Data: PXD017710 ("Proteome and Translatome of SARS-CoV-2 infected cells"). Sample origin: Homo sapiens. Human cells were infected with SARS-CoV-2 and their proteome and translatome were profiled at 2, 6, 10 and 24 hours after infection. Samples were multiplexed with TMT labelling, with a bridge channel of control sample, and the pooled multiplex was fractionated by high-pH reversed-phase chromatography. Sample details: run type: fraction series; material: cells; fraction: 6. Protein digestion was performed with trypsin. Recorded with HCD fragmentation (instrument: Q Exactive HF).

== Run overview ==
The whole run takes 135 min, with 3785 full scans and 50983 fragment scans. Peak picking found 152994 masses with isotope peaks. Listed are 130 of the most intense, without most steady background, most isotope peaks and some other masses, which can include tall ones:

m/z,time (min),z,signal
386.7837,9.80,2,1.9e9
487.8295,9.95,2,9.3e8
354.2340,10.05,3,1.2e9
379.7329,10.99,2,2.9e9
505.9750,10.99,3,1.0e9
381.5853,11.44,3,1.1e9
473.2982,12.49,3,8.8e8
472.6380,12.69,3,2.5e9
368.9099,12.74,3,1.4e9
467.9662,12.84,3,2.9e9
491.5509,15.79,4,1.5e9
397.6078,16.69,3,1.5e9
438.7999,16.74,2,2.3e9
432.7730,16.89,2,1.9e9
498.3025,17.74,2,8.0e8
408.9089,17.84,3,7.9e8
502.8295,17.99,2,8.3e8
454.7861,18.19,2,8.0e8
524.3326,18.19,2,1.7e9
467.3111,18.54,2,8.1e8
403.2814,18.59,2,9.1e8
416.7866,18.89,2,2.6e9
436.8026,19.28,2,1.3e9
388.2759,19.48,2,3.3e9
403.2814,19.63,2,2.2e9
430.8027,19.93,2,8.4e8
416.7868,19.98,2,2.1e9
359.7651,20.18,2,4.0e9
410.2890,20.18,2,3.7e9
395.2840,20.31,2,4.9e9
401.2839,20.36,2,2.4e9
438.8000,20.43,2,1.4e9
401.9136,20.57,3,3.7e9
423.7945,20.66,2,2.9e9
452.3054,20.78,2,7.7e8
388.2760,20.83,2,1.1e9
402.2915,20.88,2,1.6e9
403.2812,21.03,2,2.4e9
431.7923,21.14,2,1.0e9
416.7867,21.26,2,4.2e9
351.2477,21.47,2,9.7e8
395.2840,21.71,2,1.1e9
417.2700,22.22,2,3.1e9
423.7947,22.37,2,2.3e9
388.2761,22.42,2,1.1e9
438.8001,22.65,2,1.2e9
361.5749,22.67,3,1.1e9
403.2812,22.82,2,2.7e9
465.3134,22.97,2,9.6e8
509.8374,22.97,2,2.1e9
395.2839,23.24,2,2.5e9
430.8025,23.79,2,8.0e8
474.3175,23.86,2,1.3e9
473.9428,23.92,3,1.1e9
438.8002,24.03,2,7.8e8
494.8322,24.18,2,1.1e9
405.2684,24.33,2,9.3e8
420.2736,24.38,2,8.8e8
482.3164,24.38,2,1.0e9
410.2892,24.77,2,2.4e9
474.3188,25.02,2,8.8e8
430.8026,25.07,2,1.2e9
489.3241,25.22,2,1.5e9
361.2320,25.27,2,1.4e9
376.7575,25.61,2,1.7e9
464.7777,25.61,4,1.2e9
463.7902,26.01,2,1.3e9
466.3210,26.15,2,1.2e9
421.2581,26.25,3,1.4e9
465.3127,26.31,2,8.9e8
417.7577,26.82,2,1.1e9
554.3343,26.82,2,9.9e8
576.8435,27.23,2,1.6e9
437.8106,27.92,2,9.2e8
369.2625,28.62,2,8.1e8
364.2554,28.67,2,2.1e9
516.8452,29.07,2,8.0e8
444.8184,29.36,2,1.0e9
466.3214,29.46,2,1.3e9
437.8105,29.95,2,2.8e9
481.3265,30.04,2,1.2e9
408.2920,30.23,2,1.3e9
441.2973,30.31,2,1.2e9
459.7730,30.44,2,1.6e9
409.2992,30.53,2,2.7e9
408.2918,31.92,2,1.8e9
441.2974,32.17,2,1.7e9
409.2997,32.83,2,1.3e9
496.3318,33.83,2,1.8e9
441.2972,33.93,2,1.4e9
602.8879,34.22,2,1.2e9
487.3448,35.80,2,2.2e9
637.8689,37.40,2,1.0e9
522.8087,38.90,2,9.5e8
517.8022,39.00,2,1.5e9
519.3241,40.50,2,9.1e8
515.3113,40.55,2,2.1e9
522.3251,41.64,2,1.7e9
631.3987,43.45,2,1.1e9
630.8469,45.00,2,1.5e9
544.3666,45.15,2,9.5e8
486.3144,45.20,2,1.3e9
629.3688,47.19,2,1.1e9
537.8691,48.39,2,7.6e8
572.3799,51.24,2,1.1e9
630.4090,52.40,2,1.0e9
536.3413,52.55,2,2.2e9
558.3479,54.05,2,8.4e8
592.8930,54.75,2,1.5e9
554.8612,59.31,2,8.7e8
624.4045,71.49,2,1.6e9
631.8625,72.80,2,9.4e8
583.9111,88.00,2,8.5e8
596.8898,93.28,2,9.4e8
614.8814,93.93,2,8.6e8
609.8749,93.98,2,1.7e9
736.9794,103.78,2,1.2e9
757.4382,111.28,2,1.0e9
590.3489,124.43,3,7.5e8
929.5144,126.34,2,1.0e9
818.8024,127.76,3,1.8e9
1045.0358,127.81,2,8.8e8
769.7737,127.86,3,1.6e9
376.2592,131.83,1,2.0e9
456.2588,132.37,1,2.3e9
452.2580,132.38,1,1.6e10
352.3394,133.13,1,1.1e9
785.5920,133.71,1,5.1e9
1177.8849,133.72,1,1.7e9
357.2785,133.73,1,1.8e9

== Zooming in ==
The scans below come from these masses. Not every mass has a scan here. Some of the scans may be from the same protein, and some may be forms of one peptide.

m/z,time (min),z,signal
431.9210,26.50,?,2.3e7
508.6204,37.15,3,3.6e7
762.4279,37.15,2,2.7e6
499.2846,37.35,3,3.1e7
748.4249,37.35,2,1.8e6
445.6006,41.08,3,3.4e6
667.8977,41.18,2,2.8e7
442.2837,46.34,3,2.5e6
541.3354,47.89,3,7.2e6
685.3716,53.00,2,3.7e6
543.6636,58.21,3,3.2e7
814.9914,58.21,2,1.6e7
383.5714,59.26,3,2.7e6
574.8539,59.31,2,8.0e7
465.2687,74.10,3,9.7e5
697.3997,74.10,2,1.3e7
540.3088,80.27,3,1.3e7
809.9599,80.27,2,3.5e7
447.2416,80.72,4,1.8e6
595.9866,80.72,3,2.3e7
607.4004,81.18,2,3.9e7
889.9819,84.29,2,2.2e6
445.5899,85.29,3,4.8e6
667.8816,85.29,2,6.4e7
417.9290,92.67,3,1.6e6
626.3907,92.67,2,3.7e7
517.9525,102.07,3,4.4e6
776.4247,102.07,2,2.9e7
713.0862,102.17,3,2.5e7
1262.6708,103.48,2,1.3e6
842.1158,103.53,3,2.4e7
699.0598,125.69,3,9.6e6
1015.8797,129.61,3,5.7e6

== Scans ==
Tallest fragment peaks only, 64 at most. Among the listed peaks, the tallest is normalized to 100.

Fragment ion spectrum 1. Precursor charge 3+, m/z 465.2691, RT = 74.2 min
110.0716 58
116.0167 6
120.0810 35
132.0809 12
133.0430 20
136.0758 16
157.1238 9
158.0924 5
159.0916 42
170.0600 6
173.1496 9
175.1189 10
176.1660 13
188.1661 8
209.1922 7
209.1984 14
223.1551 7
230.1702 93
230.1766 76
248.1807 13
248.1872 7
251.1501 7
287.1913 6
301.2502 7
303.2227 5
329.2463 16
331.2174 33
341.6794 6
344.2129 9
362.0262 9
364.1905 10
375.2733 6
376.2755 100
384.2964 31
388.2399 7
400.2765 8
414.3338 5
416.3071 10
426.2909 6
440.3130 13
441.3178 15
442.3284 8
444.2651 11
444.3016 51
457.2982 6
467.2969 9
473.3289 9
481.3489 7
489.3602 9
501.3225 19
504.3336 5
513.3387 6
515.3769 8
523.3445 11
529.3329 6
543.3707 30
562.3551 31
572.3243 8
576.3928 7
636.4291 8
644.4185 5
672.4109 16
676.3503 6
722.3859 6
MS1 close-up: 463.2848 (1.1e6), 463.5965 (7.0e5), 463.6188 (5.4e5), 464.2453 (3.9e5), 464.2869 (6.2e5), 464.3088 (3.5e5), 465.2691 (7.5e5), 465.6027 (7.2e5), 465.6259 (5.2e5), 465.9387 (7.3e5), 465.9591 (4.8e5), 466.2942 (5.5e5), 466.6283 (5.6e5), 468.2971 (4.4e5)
Assigned peaks:
133.0430  Imm-C(cam)
159.0916  Imm-W
230.1702  tag ion
303.2227  a1
331.2174  b1
376.2755  y1
416.3071  a2
426.2909  b2-18
444.3016  b2
515.3769  a3
543.3707  b3
562.3551  y2
644.4185  a4
672.4109  b4
722.3859  y3
Proposed peptide: (+229.16)-TLVEC(+57.02)WK(+229.16)
Reliability: 98%

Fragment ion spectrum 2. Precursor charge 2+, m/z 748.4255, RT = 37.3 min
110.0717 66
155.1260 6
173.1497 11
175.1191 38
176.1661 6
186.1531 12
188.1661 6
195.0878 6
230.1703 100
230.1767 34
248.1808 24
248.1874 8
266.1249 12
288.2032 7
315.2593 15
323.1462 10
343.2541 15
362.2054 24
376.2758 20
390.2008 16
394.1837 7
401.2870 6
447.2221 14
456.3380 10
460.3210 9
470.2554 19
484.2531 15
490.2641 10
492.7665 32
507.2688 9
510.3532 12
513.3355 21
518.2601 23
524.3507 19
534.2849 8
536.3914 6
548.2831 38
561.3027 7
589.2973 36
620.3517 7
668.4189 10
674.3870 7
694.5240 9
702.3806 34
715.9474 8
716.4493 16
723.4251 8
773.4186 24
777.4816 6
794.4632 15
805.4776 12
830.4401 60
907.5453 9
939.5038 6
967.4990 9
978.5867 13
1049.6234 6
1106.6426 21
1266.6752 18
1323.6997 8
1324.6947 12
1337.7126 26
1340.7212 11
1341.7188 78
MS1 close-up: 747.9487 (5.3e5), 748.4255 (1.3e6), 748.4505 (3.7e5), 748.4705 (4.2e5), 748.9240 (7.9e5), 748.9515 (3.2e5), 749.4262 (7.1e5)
Assigned peaks:
110.0717  Imm-H
175.1191  y1
195.0878  int(GH)
230.1703  tag ion
266.1249  int(HQ)
288.2032  y2
323.1462  int(GHQ)
362.2054  a1
390.2008  b1
394.1837  int(AGHQ)
401.2870  y3
447.2221  b2
484.2531  b8^2
490.2641  a3
518.2601  b3
548.2831  b9^2
561.3027  a4
589.2973  b4
674.3870  a5
702.3806  b5
723.4251  y6
773.4186  b6
794.4632  y7
830.4401  b7
907.5453  y8
939.5038  a8
967.4990  b8
978.5867  y9
1049.6234  y10
1106.6426  y11
Proposed peptide: (+229.16)-C(+57.02)GAALAGHQLIR
Reliability: 99%

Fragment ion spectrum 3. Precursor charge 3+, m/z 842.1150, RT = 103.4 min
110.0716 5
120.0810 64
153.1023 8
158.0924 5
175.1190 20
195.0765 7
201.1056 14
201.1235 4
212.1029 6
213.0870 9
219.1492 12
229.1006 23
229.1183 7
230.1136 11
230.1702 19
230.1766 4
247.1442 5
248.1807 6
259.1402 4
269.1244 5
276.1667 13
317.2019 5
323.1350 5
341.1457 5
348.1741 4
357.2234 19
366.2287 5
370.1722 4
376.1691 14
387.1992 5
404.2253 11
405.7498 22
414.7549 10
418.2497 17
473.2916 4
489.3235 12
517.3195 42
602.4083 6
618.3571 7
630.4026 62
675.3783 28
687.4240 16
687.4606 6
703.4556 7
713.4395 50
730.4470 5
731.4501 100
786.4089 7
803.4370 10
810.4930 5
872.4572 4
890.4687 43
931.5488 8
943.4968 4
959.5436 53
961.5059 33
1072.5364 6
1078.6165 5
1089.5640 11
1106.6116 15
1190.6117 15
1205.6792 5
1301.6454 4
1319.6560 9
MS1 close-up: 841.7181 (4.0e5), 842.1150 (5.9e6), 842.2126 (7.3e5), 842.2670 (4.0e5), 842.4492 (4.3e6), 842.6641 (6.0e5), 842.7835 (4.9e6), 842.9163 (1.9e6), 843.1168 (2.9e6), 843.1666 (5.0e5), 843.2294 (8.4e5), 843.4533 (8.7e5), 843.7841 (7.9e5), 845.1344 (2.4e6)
Assigned peaks:
120.0810  Imm-F
158.0924  y1-17
175.1190  y1
201.1056  int(PM-28)
201.1235  int(TV)
212.1029  int(TQ-18)
219.1492  int(FV-28)
229.1006  int(PM)
229.1183  int(VE)
230.1136  int(TQ)
230.1702  tag ion
247.1442  int(FV)
259.1402  y2-17
276.1667  y2
317.2019  b1
376.1691  int(PMF)
387.1992  y3-17
404.2253  y3
418.2497  b2
489.3235  a3
517.3195  b3
602.4083  a4
618.3571  y5
630.4026  b4
675.3783  y6
703.4556  a5
713.4395  b5-18
731.4501  b5
786.4089  y7-17
803.4370  y7
810.4930  b6-18
872.4572  y8-18
890.4687  y8
931.5488  a7
943.4968  y9-18
959.5436  b7
961.5059  y9
1072.5364  y10-17
1078.6165  a8
1089.5640  y10
1106.6116  b8
1190.6117  y11
1205.6792  b9
1301.6454  y12-18
1319.6560  y12
Proposed peptide: (+229.16)-STVLTPMFVETQASQGTLQTR
Reliability: 98%

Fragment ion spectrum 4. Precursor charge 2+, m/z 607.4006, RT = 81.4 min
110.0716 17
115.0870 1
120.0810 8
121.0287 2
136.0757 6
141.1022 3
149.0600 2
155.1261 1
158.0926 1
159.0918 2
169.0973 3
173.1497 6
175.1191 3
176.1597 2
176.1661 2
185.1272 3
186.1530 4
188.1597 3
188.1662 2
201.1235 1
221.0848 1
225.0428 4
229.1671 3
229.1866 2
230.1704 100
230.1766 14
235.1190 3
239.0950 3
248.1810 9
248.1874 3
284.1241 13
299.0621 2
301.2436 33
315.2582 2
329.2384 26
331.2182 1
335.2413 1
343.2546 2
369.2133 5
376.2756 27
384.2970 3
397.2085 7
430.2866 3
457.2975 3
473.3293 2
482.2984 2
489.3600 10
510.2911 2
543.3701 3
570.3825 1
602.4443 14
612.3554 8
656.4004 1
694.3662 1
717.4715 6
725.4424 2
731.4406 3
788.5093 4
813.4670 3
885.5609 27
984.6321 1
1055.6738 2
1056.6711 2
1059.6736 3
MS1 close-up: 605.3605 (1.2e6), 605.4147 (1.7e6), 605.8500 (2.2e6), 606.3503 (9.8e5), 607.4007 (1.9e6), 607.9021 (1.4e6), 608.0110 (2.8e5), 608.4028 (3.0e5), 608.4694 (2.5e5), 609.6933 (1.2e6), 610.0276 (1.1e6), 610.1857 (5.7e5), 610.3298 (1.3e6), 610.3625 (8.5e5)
Assigned peaks:
230.1704  tag ion
284.1241  int(PAD)
301.2436  a1
329.2384  b1
376.2756  y1
397.2085  int(PADL)
489.3600  y2
510.2911  int(PADLL)
602.4443  y3
612.3554  b4
717.4715  y4
725.4424  b5
788.5093  y5
885.5609  y6
Proposed peptide: (+229.16)-VPADLLK(+229.16)
Reliability: 99%

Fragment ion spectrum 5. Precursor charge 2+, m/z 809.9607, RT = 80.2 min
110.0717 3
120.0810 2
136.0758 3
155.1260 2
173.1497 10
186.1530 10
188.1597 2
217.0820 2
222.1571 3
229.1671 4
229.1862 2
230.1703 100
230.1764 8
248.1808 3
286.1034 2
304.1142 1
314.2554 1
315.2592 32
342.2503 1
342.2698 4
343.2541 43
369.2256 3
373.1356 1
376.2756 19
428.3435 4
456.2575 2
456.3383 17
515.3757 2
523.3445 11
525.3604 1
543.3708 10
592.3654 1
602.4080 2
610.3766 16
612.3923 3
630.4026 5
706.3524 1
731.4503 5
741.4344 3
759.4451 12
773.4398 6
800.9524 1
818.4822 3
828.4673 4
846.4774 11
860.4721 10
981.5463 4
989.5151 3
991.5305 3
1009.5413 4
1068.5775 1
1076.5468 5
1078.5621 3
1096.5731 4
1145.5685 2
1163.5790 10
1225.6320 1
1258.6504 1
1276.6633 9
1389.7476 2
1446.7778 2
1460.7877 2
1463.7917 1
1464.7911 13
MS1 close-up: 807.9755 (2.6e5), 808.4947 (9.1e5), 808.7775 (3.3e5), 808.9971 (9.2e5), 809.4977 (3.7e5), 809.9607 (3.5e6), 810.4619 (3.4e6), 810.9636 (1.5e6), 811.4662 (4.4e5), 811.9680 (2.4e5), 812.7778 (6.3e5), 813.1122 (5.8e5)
Assigned peaks:
120.0810  Imm-F
136.0758  Imm-Y
217.0820  int(SE)
230.1703  tag ion
286.1034  int(SSE-18)
304.1142  int(SSE)
315.2592  a1
343.2541  b1
376.2756  y1
428.3435  a2
456.3383  b2
515.3757  a3
523.3445  y2
525.3604  b3-18
543.3708  b3
592.3654  y3-18
602.4080  a4
610.3766  y3
612.3923  b4-18
630.4026  b4
731.4503  a5
741.4344  b5-18
759.4451  b5
773.4398  y4
800.9524  parent-18^2
818.4822  a6
828.4673  b6-18
846.4774  b6
860.4721  y5
981.5463  a7
989.5151  y6
991.5305  b7-18
1009.5413  b7
1068.5775  a8
1076.5468  y7
1078.5621  b8-18
1096.5731  b8
1145.5685  y8-18
1163.5790  y8
1225.6320  b9-18
1258.6504  y9-18
1276.6633  y9
Proposed peptide: (+229.16)-IISSESYSFK(+229.16)
Reliability: 99%

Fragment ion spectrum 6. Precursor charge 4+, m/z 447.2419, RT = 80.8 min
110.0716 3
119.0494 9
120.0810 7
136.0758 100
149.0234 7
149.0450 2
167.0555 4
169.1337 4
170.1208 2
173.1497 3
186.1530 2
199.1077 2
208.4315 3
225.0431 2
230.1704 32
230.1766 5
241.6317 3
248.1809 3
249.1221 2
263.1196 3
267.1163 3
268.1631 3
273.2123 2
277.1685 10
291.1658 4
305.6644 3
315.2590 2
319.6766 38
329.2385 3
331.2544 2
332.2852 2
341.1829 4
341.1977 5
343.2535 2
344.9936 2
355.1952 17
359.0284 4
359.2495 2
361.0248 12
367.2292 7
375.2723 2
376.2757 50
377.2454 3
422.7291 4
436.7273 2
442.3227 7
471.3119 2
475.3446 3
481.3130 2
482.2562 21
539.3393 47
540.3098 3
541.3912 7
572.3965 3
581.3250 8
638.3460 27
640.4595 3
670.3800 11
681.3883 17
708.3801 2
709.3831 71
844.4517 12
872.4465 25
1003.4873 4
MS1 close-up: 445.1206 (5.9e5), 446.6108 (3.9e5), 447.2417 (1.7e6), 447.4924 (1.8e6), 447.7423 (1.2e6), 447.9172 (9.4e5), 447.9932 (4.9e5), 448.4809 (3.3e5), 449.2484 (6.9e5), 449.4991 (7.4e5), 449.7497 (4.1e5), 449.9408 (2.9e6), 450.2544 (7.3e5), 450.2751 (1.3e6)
Assigned peaks:
110.0716  Imm-H
136.0758  Imm-Y
230.1704  tag ion
241.6317  b2^2
291.1658  b3^2
319.6766  b4^2
355.1952  b5^2
359.2495  y1-17
367.2292  b1
376.2757  y1
436.7273  b6^2
482.2562  b2
539.3393  y2
581.3250  b3
638.3460  b4
670.3800  y3
681.3883  a5
709.3831  b5
844.4517  a6
872.4465  b6
1003.4873  b7
Proposed peptide: (+229.16)-HDVGAYMLMYK(+229.16)
Reliability: 99%

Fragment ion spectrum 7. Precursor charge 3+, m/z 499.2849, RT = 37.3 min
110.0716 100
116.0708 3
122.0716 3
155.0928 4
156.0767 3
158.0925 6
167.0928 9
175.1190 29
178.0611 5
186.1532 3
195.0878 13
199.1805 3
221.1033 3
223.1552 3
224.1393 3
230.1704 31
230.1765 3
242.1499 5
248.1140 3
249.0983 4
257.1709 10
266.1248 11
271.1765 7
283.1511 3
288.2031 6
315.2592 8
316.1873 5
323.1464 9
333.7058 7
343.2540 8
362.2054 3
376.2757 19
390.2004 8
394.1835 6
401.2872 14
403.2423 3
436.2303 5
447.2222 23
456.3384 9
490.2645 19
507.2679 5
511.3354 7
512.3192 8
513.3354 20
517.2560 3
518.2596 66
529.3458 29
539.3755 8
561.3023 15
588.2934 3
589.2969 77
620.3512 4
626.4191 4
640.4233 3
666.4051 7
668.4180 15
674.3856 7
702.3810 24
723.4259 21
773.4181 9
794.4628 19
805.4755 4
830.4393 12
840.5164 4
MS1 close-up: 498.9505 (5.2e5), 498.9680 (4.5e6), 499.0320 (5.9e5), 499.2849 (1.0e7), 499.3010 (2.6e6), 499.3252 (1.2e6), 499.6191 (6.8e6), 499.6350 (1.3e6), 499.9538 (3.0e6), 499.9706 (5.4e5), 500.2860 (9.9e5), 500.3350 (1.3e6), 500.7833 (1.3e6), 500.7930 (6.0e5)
Same neutral mass as scan 2, in a different charge state and at about the same time. Shared peaks include scan 2's b5, b6, b7, y1, y2, y3, y6 and y7.
Assigned peaks:
110.0716  Imm-H
158.0925  y1-17
167.0928  int(GH-28)
175.1190  y1
195.0878  int(GH)
230.1704  tag ion
242.1499  int(QL)
266.1248  int(HQ)
271.1765  y2-17
288.2031  y2
323.1464  int(GHQ)
333.7058  y5^2
362.2054  a1
390.2004  b1
394.1835  int(AGHQ)
401.2872  y3
436.2303  int(GHQL)
447.2222  b2
490.2645  a3
511.3354  y4-18
512.3192  y4-17
518.2596  b3
529.3458  y4
561.3023  a4
589.2969  b4
666.4051  y5
674.3856  a5
702.3810  b5
723.4259  y6
773.4181  b6
794.4628  y7
830.4393  b7
Proposed peptide: (+229.16)-C(+57.02)GAALAGHQLIR
Reliability: 99%

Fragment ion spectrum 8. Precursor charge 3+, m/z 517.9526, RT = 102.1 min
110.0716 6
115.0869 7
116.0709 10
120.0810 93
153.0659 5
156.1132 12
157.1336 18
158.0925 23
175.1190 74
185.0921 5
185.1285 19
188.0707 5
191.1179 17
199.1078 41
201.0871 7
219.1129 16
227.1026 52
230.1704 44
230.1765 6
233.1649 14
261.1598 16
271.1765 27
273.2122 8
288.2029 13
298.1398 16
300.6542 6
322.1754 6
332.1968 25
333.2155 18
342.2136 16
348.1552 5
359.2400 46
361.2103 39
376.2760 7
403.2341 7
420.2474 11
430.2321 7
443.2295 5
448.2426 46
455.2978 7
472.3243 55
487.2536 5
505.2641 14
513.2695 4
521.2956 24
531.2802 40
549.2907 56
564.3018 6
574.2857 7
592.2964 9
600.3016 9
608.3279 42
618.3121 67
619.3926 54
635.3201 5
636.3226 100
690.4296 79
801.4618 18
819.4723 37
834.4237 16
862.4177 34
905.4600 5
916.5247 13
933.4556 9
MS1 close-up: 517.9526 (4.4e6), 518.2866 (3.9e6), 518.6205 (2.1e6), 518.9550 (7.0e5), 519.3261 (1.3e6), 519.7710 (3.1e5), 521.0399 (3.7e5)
Assigned peaks:
120.0810  Imm-F
157.1336  int(LA-28)
158.0925  y1-17
175.1190  y1
185.0921  int(SP)
185.1285  int(LA)
191.1179  int(AF-28)
199.1078  int(PE-28)
201.0871  int(EA)
219.1129  int(AF)
227.1026  int(PE)
230.1704  tag ion
233.1649  int(FL-28)
261.1598  int(FL)
271.1765  y2-17
288.2029  y2
298.1398  int(PEA)
332.1968  int(AFL)
333.2155  a1
342.2136  y3-17
348.1552  int(EAF)
359.2400  y3
361.2103  b1
403.2341  int(AFLA)
420.2474  a2
430.2321  b2-18
448.2426  b2
455.2978  y4-17
472.3243  y4
521.2956  a3
531.2802  b3-18
549.2907  b3
608.3279  a4
618.3121  b4-18
619.3926  y5
636.3226  b4
690.4296  y6
801.4618  y7-18
819.4723  y7
834.4237  a6
862.4177  b6
905.4600  a7
916.5247  y8
933.4556  b7
Proposed peptide: (+229.16)-MSTSPEAFLALR
Reliability: 99%

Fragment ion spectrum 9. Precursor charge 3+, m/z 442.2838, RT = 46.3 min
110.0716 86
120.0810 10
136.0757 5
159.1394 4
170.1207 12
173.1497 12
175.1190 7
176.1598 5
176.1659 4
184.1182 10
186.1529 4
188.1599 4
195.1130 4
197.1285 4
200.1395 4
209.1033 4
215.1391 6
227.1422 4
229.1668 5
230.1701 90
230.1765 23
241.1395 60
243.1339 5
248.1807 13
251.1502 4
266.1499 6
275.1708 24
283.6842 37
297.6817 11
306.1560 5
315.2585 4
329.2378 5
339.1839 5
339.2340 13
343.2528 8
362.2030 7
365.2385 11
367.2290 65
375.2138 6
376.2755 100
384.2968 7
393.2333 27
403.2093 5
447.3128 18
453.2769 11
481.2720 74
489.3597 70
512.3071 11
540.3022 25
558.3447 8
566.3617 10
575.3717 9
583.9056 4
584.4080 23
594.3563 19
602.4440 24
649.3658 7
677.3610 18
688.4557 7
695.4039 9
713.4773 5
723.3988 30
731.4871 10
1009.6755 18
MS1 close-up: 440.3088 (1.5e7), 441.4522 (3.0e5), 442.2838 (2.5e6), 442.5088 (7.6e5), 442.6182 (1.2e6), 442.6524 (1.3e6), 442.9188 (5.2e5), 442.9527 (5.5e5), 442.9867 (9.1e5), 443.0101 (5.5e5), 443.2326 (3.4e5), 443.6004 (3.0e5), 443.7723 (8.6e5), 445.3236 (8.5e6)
Assigned peaks:
110.0716  Imm-H
184.1182  b1^2
215.1391  int(LE-28)
230.1701  tag ion
241.1395  b2^2
243.1339  int(LE)
297.6817  b3^2
339.2340  a1
362.2030  b4^2
367.2290  b1
376.2755  y1
453.2769  a2
481.2720  b2
489.3597  y2
566.3617  a3
594.3563  b3
602.4440  y3
695.4039  a4
713.4773  y4-18
723.3988  b4
731.4871  y4
Proposed peptide: (+229.16)-HNLEIIK(+229.16)
Reliability: 99%

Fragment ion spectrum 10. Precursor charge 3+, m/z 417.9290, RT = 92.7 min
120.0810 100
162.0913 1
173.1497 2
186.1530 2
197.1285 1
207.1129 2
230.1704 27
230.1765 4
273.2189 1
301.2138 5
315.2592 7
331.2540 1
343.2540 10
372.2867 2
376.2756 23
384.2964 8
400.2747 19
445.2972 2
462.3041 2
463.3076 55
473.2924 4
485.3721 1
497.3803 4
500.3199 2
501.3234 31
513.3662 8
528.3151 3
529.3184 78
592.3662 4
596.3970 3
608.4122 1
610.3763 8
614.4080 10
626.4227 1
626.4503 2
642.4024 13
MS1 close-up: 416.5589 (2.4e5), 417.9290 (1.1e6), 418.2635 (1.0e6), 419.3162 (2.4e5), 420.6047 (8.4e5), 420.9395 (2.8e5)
Assigned peaks:
120.0810  Imm-F
230.1704  tag ion
315.2592  a1
343.2540  b1
376.2756  y1
400.2747  b2
445.2972  y2-18
463.3076  y2
501.3234  a3
529.3184  b3
592.3662  y3-18
610.3763  y3
614.4080  a4
642.4024  b4
Proposed peptide: (+229.16)-IGELFSK(+229.16)
Reliability: 99%

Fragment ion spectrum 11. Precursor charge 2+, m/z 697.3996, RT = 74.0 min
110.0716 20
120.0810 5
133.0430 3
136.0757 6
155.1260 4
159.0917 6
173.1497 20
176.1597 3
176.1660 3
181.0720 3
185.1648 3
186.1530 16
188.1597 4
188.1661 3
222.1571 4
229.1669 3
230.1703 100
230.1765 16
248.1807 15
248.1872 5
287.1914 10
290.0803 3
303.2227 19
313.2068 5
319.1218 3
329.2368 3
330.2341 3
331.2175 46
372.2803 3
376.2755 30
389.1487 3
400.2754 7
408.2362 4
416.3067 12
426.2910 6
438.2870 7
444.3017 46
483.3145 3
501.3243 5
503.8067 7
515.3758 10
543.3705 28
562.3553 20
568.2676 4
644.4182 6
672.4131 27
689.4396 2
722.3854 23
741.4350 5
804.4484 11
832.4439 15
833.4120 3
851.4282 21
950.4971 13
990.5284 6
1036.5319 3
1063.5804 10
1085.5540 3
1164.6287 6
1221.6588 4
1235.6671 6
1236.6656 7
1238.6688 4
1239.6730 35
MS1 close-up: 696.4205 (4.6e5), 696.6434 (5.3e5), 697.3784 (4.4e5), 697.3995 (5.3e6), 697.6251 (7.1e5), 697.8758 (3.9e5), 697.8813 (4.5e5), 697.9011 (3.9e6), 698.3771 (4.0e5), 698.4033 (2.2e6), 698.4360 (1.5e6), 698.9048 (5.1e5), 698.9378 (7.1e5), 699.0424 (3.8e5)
Same neutral mass as scan 1, at another charge and at about the same time. Shared peaks include that scan's b1, b2, b3, b4, y1, y2 and y3.
Assigned peaks:
133.0430  Imm-C(cam)
159.0917  Imm-W
230.1703  tag ion
290.0803  int(EC(+57.02))
303.2227  a1
331.2175  b1
376.2755  y1
389.1487  int(VEC(+57.02))
416.3067  a2
426.2910  b2-18
444.3017  b2
515.3758  a3
543.3705  b3
562.3553  y2
644.4182  a4
672.4131  b4
722.3854  y3
804.4484  a5
832.4439  b5
833.4120  y4-18
851.4282  y4
950.4971  y5
1063.5804  y6
Proposed peptide: (+229.16)-TLVEC(+57.02)WK(+229.16)
Reliability: 99%

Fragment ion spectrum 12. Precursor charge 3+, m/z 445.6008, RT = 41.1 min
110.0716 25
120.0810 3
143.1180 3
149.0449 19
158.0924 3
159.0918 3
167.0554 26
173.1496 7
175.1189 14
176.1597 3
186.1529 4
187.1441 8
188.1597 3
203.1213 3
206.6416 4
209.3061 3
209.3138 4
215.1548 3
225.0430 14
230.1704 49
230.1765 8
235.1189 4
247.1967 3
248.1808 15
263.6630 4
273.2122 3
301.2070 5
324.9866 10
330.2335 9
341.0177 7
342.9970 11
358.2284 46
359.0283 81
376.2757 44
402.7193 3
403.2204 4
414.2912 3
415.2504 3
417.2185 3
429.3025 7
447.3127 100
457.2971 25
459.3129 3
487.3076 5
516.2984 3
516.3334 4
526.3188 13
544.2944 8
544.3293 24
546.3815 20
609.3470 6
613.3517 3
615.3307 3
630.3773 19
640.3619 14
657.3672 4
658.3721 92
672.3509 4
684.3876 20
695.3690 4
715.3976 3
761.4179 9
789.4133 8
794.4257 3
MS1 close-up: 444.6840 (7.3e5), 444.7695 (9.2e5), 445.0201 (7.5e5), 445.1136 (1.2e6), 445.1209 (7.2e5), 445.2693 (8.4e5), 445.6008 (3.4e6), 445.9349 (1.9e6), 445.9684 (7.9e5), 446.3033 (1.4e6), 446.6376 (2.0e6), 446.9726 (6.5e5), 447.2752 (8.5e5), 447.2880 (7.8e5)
Assigned peaks:
230.1704  tag ion
330.2335  a1
358.2284  b1
376.2757  y1
429.3025  a2
447.3127  y2
457.2971  b2
516.3334  a3
526.3188  b3-18
544.3293  b3
546.3815  y3
630.3773  a4
640.3619  b4-18
658.3721  b4
761.4179  a5
789.4133  b5
Proposed peptide: (+229.16)-QVSNMVAK(+229.16)
Reliability: 99%

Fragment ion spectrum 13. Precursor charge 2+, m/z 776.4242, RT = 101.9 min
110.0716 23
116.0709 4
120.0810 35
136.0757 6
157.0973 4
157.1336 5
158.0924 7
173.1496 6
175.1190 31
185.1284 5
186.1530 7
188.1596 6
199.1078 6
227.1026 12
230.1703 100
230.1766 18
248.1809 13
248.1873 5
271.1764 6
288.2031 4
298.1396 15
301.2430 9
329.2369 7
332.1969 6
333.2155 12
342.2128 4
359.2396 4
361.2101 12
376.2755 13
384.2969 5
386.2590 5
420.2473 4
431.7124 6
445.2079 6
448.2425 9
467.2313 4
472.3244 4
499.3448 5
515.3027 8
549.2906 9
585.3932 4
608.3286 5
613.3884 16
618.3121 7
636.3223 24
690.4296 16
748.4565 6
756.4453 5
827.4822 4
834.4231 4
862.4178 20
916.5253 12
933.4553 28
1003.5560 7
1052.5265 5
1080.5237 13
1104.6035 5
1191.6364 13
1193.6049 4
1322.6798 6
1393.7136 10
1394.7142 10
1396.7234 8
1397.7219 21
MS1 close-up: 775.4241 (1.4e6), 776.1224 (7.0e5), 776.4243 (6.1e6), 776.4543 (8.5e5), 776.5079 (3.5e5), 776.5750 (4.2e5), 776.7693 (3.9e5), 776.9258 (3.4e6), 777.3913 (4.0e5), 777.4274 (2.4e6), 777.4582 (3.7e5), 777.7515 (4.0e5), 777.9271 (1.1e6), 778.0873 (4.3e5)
The same neutral mass as scan 8, at another charge and at about the same time. Shared peaks include that scan's b6, b7, y1, y2, y3, y4, y6 and y8.
Assigned peaks:
120.0810  Imm-F
157.1336  int(LA-28)
158.0924  y1-17
175.1190  y1
185.1284  int(LA)
199.1078  int(PE-28)
227.1026  int(PE)
230.1703  tag ion
271.1764  y2-17
288.2031  y2
298.1396  int(PEA)
332.1969  int(AFL)
333.2155  a1
342.2128  y3-17
359.2396  y3
361.2101  b1
420.2473  a2
445.2079  int(PEAF)
448.2425  b2
472.3244  y4
549.2906  b3
608.3286  a4
618.3121  b4-18
636.3223  b4
690.4296  y6
834.4231  a6
862.4178  b6
916.5253  y8
933.4553  b7
1003.5560  y9
1052.5265  a8
1080.5237  b8
1104.6035  y10
1191.6364  y11
1193.6049  b9
Proposed peptide: (+229.16)-MSTSPEAFLALR
Reliability: 99%

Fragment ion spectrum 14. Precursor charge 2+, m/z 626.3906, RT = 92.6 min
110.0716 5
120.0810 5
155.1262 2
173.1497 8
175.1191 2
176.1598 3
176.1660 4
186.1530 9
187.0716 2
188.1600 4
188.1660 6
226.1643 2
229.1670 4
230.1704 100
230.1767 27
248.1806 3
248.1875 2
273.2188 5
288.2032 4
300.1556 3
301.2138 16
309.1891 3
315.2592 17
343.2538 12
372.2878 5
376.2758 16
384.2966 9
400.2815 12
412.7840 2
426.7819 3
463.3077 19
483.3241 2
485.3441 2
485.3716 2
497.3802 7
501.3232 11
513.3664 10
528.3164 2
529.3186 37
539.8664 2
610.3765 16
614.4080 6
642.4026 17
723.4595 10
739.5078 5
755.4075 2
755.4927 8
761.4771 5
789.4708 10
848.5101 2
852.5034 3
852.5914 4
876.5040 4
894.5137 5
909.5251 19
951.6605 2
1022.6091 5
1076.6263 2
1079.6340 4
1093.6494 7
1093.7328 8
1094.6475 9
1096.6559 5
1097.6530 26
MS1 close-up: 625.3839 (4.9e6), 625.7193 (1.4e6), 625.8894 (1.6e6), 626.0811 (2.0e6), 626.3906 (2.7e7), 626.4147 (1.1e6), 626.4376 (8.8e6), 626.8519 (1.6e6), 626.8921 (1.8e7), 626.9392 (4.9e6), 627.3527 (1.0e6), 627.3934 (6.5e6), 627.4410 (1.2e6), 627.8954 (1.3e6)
Same neutral mass as scan 10, at another charge and at about the same time. Recurring here: scan 10's b1, b3, b4, y1, y2 and y3.
Assigned peaks:
120.0810  Imm-F
230.1704  tag ion
300.1556  int(GEL)
315.2592  a1
343.2538  b1
376.2758  y1
463.3077  y2
501.3232  a3
529.3186  b3
610.3765  y3
614.4080  a4
642.4026  b4
723.4595  y4
761.4771  a5
789.4708  b5
848.5101  a6
852.5034  y5
876.5040  b6
909.5251  y6
Proposed peptide: (+229.16)-IGELFSK(+229.16)
Reliability: 99%

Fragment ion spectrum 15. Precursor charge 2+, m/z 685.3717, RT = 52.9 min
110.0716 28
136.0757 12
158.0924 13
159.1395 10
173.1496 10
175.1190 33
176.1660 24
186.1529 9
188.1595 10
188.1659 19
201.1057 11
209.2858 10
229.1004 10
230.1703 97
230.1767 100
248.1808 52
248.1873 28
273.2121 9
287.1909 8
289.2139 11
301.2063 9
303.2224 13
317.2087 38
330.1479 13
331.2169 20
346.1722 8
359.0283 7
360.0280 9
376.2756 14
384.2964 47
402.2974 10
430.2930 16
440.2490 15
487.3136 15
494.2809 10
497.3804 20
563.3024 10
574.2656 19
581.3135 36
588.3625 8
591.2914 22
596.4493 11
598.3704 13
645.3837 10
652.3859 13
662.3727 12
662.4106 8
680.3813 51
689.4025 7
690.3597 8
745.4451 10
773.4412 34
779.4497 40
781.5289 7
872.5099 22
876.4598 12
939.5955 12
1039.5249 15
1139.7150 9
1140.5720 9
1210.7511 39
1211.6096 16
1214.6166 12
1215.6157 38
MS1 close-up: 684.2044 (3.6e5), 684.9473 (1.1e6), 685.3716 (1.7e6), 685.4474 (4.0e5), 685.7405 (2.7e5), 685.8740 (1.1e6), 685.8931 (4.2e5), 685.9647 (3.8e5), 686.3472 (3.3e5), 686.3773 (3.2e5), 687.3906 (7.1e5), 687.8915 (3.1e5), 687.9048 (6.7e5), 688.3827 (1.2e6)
Assigned peaks:
136.0757  Imm-Y
158.0924  y1-17
175.1190  y1
230.1703  tag ion
303.2224  a1
330.1479  int(PMT)
331.2169  b1
346.1722  y3-17
494.2809  b2
563.3024  b3-18
574.2656  y5-17
581.3135  b3
591.2914  y5
652.3859  a4
662.3727  b4-18
680.3813  b4
690.3597  y6
779.4497  b5
876.4598  y8
1039.5249  y9
Proposed peptide: (+229.16)-TYSVVPMTSR
Reliability: 99%

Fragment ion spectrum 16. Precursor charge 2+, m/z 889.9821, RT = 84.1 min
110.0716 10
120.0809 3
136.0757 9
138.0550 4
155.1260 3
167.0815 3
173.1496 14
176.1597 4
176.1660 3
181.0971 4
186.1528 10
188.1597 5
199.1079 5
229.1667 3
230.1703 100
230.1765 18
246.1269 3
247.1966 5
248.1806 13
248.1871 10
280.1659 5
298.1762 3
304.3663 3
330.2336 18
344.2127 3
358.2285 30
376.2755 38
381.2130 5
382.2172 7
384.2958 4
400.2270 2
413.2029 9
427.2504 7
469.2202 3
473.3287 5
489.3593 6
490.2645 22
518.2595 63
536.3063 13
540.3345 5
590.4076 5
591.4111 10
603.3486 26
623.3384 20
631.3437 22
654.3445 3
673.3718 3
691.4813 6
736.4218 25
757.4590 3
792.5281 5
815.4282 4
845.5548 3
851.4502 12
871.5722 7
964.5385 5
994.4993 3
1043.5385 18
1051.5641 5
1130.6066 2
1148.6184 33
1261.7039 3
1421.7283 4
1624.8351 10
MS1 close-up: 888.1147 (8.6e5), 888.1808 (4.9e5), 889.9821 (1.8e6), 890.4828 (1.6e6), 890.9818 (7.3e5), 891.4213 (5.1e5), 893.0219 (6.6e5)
Assigned peaks:
230.1703  tag ion
280.1659  int(LPS-18)
298.1762  int(LPS)
330.2336  a1
358.2285  b1
376.2755  y1
413.2029  int(PSLD)
490.2645  a2
518.2595  b2
536.3063  y2
603.3486  a3
623.3384  y3
631.3437  b3
736.4218  y4
815.4282  b5
851.4502  y5
964.5385  y6
1043.5385  b7
1051.5641  y7
1130.6066  y8-18
1148.6184  y8
1261.7039  y9
1421.7283  y10
Proposed peptide: (+229.16)-QC(+57.02)LPSLDLSC(+57.02)K(+229.16)
Reliability: 99%

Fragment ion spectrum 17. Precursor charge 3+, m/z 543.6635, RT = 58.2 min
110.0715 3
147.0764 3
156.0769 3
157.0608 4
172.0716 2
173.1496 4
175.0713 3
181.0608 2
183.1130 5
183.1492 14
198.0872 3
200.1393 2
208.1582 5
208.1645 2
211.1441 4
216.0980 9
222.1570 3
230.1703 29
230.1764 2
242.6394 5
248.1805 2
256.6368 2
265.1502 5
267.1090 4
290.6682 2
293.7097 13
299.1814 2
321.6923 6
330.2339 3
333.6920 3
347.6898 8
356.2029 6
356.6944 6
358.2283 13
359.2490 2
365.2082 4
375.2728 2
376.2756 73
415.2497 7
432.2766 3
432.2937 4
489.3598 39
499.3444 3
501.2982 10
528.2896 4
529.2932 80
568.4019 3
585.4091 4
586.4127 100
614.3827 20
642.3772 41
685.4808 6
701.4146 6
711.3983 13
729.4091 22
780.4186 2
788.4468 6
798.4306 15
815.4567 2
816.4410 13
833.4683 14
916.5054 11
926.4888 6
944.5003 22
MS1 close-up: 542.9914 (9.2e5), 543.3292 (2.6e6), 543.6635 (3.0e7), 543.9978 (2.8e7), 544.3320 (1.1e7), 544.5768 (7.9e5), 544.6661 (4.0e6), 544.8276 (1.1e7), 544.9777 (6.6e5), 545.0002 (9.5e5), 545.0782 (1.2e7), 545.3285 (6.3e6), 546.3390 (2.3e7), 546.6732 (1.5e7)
Assigned peaks:
147.0764  int(SS-28)
157.0608  int(SS-18)
172.0716  int(GN)
175.0713  int(SS)
183.1492  int(PL-28)
198.0872  int(SQ-18)
211.1441  int(PL)
216.0980  int(SQ)
230.1703  tag ion
293.7097  y3^2
330.2339  a1
358.2283  b1
359.2490  y1-17
376.2756  y1
415.2497  b2
489.3598  y2
501.2982  a3
529.2932  b3
568.4019  y3-18
586.4127  y3
614.3827  a4
642.3772  b4
685.4808  y4
701.4146  a5
711.3983  b5-18
729.4091  b5
788.4468  a6
798.4306  b6-18
816.4410  b6
916.5054  a7
926.4888  b7-18
944.5003  b7
Proposed peptide: (+229.16)-QGNLSSQVPLK(+229.16)
Reliability: 99%

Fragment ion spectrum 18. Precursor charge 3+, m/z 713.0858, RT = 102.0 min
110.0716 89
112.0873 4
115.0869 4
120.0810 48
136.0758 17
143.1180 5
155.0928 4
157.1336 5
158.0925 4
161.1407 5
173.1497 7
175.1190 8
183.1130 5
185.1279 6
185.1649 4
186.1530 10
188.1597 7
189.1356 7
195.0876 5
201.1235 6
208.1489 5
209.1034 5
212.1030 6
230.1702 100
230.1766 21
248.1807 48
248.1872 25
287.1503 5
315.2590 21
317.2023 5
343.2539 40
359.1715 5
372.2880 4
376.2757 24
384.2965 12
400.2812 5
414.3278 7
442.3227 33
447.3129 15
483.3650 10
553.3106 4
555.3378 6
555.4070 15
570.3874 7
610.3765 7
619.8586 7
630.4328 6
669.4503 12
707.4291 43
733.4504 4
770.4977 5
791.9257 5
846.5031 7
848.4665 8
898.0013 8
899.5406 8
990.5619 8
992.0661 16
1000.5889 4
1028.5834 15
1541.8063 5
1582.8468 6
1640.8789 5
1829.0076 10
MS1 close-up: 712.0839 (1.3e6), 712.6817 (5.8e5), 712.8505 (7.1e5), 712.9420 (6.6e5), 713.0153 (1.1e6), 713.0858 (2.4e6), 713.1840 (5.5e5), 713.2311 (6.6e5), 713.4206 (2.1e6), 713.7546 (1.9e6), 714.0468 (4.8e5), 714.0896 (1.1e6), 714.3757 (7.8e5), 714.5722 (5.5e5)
Assigned peaks:
112.0873  Imm-R-17
120.0810  Imm-F
136.0758  Imm-Y
230.1702  tag ion
315.2590  a1
343.2539  b1
376.2757  y1
414.3278  a2
442.3227  b2
447.3129  y2
555.3378  y7^2
555.4070  b3
610.3765  y3
619.8586  y8^2
669.4503  b4
707.4291  y4
770.4977  b5
791.9257  y11^2
846.5031  y5-17
848.4665  y12^2
898.0013  y13^2
899.5406  b6
1000.5889  a7
1028.5834  b7
1582.8468  y11
Proposed peptide: (+229.16)-LVINTEEVFRPYAK(+229.16)
Reliability: 99%

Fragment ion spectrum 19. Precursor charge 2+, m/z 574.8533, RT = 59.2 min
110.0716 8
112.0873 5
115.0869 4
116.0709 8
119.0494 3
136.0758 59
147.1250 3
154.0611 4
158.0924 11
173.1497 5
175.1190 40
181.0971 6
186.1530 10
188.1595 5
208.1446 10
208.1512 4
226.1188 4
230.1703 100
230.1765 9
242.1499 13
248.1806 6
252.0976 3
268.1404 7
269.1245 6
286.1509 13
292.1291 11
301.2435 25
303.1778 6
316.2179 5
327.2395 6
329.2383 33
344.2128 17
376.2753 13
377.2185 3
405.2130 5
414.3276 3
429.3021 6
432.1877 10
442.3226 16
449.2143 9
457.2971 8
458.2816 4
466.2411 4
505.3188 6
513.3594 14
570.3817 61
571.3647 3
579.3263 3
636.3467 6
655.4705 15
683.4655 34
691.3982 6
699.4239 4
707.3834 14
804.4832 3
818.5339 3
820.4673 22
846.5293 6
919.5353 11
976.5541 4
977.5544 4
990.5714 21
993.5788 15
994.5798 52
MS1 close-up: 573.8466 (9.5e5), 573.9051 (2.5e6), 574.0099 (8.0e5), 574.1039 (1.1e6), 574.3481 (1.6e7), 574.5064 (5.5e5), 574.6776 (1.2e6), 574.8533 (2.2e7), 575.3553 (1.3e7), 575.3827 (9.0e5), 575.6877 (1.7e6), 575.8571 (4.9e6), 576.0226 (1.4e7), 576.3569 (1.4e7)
Assigned peaks:
112.0873  Imm-R-17
136.0758  Imm-Y
158.0924  y1-17
175.1190  y1
230.1703  tag ion
242.1499  int(IAG)
286.1509  y2-17
292.1291  int(YQ)
301.2435  a1
303.1778  y2
329.2383  b1
405.2130  int(LYQ)
414.3276  a2
442.3226  b2
449.2143  y3-17
466.2411  y3
513.3594  b3
570.3817  b4
579.3263  y4
636.3467  y5
655.4705  a5
683.4655  b5
707.3834  y6
818.5339  a6
820.4673  y7
846.5293  b6
Proposed peptide: (+229.16)-VIAGLYQR
Reliability: 99%

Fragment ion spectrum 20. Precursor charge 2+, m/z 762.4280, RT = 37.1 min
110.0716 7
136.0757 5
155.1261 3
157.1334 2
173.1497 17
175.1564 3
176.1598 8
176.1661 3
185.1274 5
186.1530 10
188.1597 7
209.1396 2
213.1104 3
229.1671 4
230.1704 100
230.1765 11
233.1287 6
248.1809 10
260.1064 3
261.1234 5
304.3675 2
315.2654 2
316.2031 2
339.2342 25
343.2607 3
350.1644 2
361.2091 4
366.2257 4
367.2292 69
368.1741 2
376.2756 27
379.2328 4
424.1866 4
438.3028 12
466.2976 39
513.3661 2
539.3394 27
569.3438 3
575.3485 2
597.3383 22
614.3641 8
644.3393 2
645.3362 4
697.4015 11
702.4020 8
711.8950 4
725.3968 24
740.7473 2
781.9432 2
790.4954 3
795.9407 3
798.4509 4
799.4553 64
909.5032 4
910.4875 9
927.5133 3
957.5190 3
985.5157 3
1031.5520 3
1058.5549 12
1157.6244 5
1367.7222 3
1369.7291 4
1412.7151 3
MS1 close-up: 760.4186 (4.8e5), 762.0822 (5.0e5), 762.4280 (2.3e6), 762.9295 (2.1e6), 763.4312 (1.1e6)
Assigned peaks:
110.0716  Imm-H
136.0757  Imm-Y
230.1704  tag ion
233.1287  int(PY-28)
260.1064  int(MQ)
261.1234  int(PY)
339.2342  a1
367.2292  b1
376.2756  y1
424.1866  int(PYY)
438.3028  a2
466.2976  b2
539.3394  y2
569.3438  a3
597.3383  b3
697.4015  a4
702.4020  y3
725.3968  b4
799.4553  y4
910.4875  y5-17
927.5133  y5
957.5190  a6
985.5157  b6
1058.5549  y6
1157.6244  y7
Proposed peptide: (+229.16)-HVMQPYYK(+229.16)
Reliability: 99%

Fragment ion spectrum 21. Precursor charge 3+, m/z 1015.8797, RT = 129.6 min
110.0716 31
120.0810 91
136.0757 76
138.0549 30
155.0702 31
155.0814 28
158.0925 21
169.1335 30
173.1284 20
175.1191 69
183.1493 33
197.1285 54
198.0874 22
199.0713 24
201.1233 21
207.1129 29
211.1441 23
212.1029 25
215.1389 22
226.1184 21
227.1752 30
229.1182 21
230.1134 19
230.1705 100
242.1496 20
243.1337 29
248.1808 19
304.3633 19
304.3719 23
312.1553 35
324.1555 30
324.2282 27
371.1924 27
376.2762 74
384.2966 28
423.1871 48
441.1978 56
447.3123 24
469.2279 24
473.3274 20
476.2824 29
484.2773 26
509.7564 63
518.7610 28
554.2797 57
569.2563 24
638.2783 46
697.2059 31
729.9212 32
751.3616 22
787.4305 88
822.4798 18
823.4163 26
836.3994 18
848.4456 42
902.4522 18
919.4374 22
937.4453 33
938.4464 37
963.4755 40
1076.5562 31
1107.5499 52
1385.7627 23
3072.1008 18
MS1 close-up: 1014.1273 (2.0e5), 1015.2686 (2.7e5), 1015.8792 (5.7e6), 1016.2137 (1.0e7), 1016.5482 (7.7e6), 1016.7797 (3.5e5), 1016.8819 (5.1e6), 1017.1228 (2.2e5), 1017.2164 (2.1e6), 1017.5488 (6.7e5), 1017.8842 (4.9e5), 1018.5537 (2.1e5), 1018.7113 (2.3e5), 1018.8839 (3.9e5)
Assigned peaks:
120.0810  Imm-F
158.0925  y1-17
175.1191  y1
230.1705  tag ion
312.1553  int(VDP)
476.2824  y4
787.4305  y7
836.3994  b5
848.4456  y16-17^2
902.4522  y8
919.4374  b6-18
937.4453  b6
938.4464  b6 M+1
1107.5499  b8
Proposed peptide: (+229.16)-FESQDTVALLEAILDGIVDPVDSTLR
Reliability: 90%

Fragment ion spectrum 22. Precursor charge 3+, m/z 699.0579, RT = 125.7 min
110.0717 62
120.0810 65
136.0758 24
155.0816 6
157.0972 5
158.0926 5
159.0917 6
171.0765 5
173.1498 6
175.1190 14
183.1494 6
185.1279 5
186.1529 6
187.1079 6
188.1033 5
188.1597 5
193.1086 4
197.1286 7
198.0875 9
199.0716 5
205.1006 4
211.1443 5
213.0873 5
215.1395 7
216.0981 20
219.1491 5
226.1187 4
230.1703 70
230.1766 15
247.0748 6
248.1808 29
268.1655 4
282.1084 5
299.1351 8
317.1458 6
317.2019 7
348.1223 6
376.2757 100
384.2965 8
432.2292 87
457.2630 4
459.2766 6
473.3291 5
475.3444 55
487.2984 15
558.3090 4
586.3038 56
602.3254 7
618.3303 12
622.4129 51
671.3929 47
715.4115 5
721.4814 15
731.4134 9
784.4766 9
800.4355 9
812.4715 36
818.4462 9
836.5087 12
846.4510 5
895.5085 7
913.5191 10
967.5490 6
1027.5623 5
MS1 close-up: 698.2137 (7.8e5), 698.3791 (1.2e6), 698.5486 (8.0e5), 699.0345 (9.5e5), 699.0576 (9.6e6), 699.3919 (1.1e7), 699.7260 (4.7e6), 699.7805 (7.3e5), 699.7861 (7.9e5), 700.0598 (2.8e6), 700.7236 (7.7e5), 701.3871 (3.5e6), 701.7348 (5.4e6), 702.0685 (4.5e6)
Assigned peaks:
120.0810  Imm-F
155.0816  int(PG)
188.1033  int(TN-28)
197.1286  int(LT-18)
198.0875  int(TN-18)
213.0873  int(DP)
215.1395  int(LT)
216.0981  int(TN)
230.1703  tag ion
247.0748  int(MD)
268.1655  int(PGL)
299.1351  int(TNT-18)
317.1458  int(TNT)
317.2019  b1
348.1223  int(TMD)
376.2757  y1
432.2292  b2
475.3444  y2
558.3090  a4
586.3038  b4
622.4129  y3
721.4814  y4
784.4766  a6
812.4715  b6
836.5087  y5
895.5085  b7-18
913.5191  b7
967.5490  y6
1027.5623  b8
Proposed peptide: (+229.16)-SDPGLLTNTMDVFVK(+229.16)
Reliability: 99%

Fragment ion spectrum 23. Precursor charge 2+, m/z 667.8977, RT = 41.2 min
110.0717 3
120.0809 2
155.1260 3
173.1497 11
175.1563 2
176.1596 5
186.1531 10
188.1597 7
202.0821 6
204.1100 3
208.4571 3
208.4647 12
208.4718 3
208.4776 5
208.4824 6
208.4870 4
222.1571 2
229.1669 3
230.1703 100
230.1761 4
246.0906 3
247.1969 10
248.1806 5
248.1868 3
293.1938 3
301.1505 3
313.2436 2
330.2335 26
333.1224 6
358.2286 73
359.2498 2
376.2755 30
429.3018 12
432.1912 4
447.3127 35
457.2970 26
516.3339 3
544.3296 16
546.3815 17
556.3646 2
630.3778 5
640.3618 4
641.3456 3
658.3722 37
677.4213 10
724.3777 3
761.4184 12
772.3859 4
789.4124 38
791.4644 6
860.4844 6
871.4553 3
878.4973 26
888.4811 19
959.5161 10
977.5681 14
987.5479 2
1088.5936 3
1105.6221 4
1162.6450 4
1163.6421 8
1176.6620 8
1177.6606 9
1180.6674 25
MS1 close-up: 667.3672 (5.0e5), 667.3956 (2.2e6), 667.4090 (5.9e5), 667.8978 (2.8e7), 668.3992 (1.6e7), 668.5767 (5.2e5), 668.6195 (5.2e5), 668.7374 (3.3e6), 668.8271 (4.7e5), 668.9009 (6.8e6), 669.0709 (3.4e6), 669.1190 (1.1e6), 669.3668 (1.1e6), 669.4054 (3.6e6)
The same neutral mass as scan 12, in a different charge state and at about the same time. Shared peaks include scan 12's b1, b2, b3, b4, b5, y1, y2 and y3.
Assigned peaks:
202.0821  int(SN)
230.1703  tag ion
246.0906  int(NM)
301.1505  int(VSN)
330.2335  a1
333.1224  int(SNM)
358.2286  b1
359.2498  y1-17
376.2755  y1
429.3018  a2
432.1912  int(VSNM)
447.3127  y2
457.2970  b2
516.3339  a3
544.3296  b3
546.3815  y3
630.3778  a4
640.3618  b4-18
641.3456  b4-17
658.3722  b4
677.4213  y4
761.4184  a5
772.3859  b5-17
789.4124  b5
791.4644  y5
860.4844  y6-18
871.4553  b6-17
878.4973  y6
888.4811  b6
959.5161  b7
977.5681  y7
Proposed peptide: (+229.16)-QVSNMVAK(+229.16)
Reliability: 99%

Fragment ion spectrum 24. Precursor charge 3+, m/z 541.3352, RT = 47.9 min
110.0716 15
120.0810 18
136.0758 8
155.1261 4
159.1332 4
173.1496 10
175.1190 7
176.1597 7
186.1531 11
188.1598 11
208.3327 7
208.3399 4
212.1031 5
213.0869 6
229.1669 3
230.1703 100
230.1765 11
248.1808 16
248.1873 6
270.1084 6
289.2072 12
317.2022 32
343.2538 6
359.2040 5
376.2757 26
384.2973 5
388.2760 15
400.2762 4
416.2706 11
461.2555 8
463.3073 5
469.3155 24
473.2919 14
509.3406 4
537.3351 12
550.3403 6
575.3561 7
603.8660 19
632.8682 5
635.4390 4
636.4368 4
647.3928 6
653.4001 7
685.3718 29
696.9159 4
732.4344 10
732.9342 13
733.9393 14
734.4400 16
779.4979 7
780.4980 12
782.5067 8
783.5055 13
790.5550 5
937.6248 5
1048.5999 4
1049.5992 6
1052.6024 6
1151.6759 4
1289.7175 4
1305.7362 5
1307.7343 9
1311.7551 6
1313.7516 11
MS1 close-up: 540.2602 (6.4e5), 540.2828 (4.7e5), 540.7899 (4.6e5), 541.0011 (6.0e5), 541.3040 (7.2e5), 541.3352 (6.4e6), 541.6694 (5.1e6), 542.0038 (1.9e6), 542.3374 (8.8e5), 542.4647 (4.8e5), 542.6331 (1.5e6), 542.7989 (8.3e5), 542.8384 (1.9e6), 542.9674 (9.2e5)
Assigned peaks:
120.0810  Imm-F
230.1703  tag ion
270.1084  int(GPD)
289.2072  a1
317.2022  b1
376.2757  y1
388.2760  a2
416.2706  b2
469.3155  y4^2
473.2919  b3
575.3561  y6^2
603.8660  y7^2
653.4001  y8^2
685.3718  b5
790.5550  y3
937.6248  y4
Proposed peptide: (+229.16)-SVGPDFGK(+229.16)K(+229.16)
Reliability: 99%

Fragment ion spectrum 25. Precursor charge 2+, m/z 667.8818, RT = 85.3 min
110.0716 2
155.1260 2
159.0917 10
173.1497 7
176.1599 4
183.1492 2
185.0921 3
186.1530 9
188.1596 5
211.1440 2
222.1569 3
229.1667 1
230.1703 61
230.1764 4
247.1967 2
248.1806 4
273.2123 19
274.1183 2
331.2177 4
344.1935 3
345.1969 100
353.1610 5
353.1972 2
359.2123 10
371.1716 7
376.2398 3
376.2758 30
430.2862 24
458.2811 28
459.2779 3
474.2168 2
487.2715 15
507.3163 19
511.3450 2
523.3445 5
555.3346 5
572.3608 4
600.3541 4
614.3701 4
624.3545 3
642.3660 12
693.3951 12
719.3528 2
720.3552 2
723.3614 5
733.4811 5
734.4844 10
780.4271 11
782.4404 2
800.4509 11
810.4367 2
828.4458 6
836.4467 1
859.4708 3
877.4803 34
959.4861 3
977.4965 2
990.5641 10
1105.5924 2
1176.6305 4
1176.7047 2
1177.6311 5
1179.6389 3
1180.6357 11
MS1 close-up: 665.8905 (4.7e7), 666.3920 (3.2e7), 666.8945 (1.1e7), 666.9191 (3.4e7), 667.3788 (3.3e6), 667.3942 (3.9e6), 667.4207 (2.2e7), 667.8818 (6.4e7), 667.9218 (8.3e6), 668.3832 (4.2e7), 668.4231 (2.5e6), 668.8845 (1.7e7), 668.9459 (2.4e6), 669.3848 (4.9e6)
Assigned peaks:
159.0917  Imm-W
183.1492  int(LP-28)
185.0921  int(PS)
211.1440  int(LP)
230.1703  tag ion
274.1183  int(SW)
345.1969  b1
353.1610  int(PSW-18)
371.1716  int(PSW)
376.2758  y1
430.2862  a2
458.2811  b2
487.2715  y6-17^2
507.3163  y2
555.3346  b3
614.3701  a4
624.3545  b4-18
642.3660  b4
693.3951  y3
780.4271  y4
800.4509  a5
810.4367  b5-18
828.4458  b5
859.4708  y5-18
877.4803  y5
959.4861  b6
990.5641  y6
Proposed peptide: (+229.16)-DLPSWMK(+229.16)
Reliability: 99%

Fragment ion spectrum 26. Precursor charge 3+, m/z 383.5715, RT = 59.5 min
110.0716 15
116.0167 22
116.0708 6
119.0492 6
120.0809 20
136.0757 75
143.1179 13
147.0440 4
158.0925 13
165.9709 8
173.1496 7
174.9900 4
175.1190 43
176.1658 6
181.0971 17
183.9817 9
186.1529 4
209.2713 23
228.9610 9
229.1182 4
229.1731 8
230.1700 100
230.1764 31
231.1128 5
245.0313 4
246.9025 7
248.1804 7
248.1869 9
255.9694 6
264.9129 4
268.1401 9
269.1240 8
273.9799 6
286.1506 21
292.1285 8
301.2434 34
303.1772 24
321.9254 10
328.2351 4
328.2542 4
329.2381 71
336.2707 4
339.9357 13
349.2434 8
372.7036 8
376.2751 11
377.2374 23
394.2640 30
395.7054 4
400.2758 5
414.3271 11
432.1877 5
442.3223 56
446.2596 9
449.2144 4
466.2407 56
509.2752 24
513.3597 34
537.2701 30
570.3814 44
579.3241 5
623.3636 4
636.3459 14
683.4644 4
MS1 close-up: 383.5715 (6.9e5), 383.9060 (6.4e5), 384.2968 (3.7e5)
The same neutral mass as scan 19, in a different charge state and at about the same time. Recurring here: scan 19's b3, b4, b5, y1, y2, y3, y4 and y5.
Assigned peaks:
136.0757  Imm-Y
158.0925  y1-17
175.1190  y1
230.1700  tag ion
286.1506  y2-17
292.1285  int(YQ)
301.2434  a1
303.1772  y2
329.2381  b1
414.3271  a2
442.3223  b2
449.2144  y3-17
466.2407  y3
513.3597  b3
570.3814  b4
579.3241  y4
636.3459  y5
683.4644  b5
Proposed peptide: (+229.16)-VIAGLYQR
Reliability: 99%

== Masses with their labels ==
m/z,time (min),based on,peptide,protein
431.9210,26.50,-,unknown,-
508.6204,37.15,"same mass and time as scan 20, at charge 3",(+229.16)-HVMQPYYK(+229.16),PRKDC
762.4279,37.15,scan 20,(+229.16)-HVMQPYYK(+229.16),PRKDC
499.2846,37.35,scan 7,(+229.16)-C(+57.02)GAALAGHQLIR,PRKDC
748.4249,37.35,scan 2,(+229.16)-C(+57.02)GAALAGHQLIR,PRKDC
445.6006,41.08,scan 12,(+229.16)-QVSNMVAK(+229.16),PRKDC
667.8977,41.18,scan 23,(+229.16)-QVSNMVAK(+229.16),PRKDC
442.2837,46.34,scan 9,(+229.16)-HNLEIIK(+229.16),PRKDC
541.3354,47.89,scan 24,(+229.16)-SVGPDFGK(+229.16)K(+229.16),PRKDC
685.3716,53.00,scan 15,(+229.16)-TYSVVPMTSR,PRKDC
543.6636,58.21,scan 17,(+229.16)-QGNLSSQVPLK(+229.16),PRKDC
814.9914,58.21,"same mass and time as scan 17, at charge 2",(+229.16)-QGNLSSQVPLK(+229.16),PRKDC
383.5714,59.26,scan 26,(+229.16)-VIAGLYQR,PRKDC
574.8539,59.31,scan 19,(+229.16)-VIAGLYQR,PRKDC
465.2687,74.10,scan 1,(+229.16)-TLVEC(+57.02)WK(+229.16),PRKDC
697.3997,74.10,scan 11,(+229.16)-TLVEC(+57.02)WK(+229.16),PRKDC
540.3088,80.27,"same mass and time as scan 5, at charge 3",(+229.16)-IISSESYSFK(+229.16),PRKDC
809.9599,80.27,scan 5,(+229.16)-IISSESYSFK(+229.16),PRKDC
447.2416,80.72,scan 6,(+229.16)-HDVGAYMLMYK(+229.16),PRKDC
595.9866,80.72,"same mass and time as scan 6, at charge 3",(+229.16)-HDVGAYMLMYK(+229.16),PRKDC
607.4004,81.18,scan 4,(+229.16)-VPADLLK(+229.16),PRKDC (or a close relative)
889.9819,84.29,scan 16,(+229.16)-QC(+57.02)LPSLDLSC(+57.02)K(+229.16),PRKDC
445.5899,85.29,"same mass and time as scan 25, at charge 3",(+229.16)-DLPSWMK(+229.16),PRKDC
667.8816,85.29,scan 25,(+229.16)-DLPSWMK(+229.16),PRKDC
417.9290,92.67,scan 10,(+229.16)-IGELFSK(+229.16),PRKDC
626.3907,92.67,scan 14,(+229.16)-IGELFSK(+229.16),PRKDC
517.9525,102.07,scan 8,(+229.16)-MSTSPEAFLALR,PRKDC
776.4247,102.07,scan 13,(+229.16)-MSTSPEAFLALR,PRKDC
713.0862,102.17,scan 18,(+229.16)-LVINTEEVFRPYAK(+229.16),PRKDC
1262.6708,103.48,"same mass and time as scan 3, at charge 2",(+229.16)-STVLTPMFVETQASQGTLQTR,PRKDC
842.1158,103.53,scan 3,(+229.16)-STVLTPMFVETQASQGTLQTR,PRKDC
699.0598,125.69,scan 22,(+229.16)-SDPGLLTNTMDVFVK(+229.16),PRKDC
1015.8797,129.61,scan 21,(+229.16)-FESQDTVALLEAILDGIVDPVDSTLR,PRKDC

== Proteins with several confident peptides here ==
- Scans 1, 2, 3, 4, 5, 6, 7, 8, 9, 10, 11, 12, 13, 14, 15, 16, 17, 18, 19, 20, 21, 22, 23, 24, 25 and 26: 20 peptides of DNA-dependent protein kinase catalytic subunit (PRKDC, P78527). These scans cover residues 25-36, 149-155, 322-329, 783-790, 1001-1026, 1498-1508, 2121-2127, 2149-2162, 2233-2246, 2599-2619, 2695-2703, 3148-3158, 3373-3380, 3534-3543, 3790-3799, 3850-3860, 3878-3884, 3890-3901 and 3993-4007 of its 4128 residues. 1 of the peptides could also come from a close relative.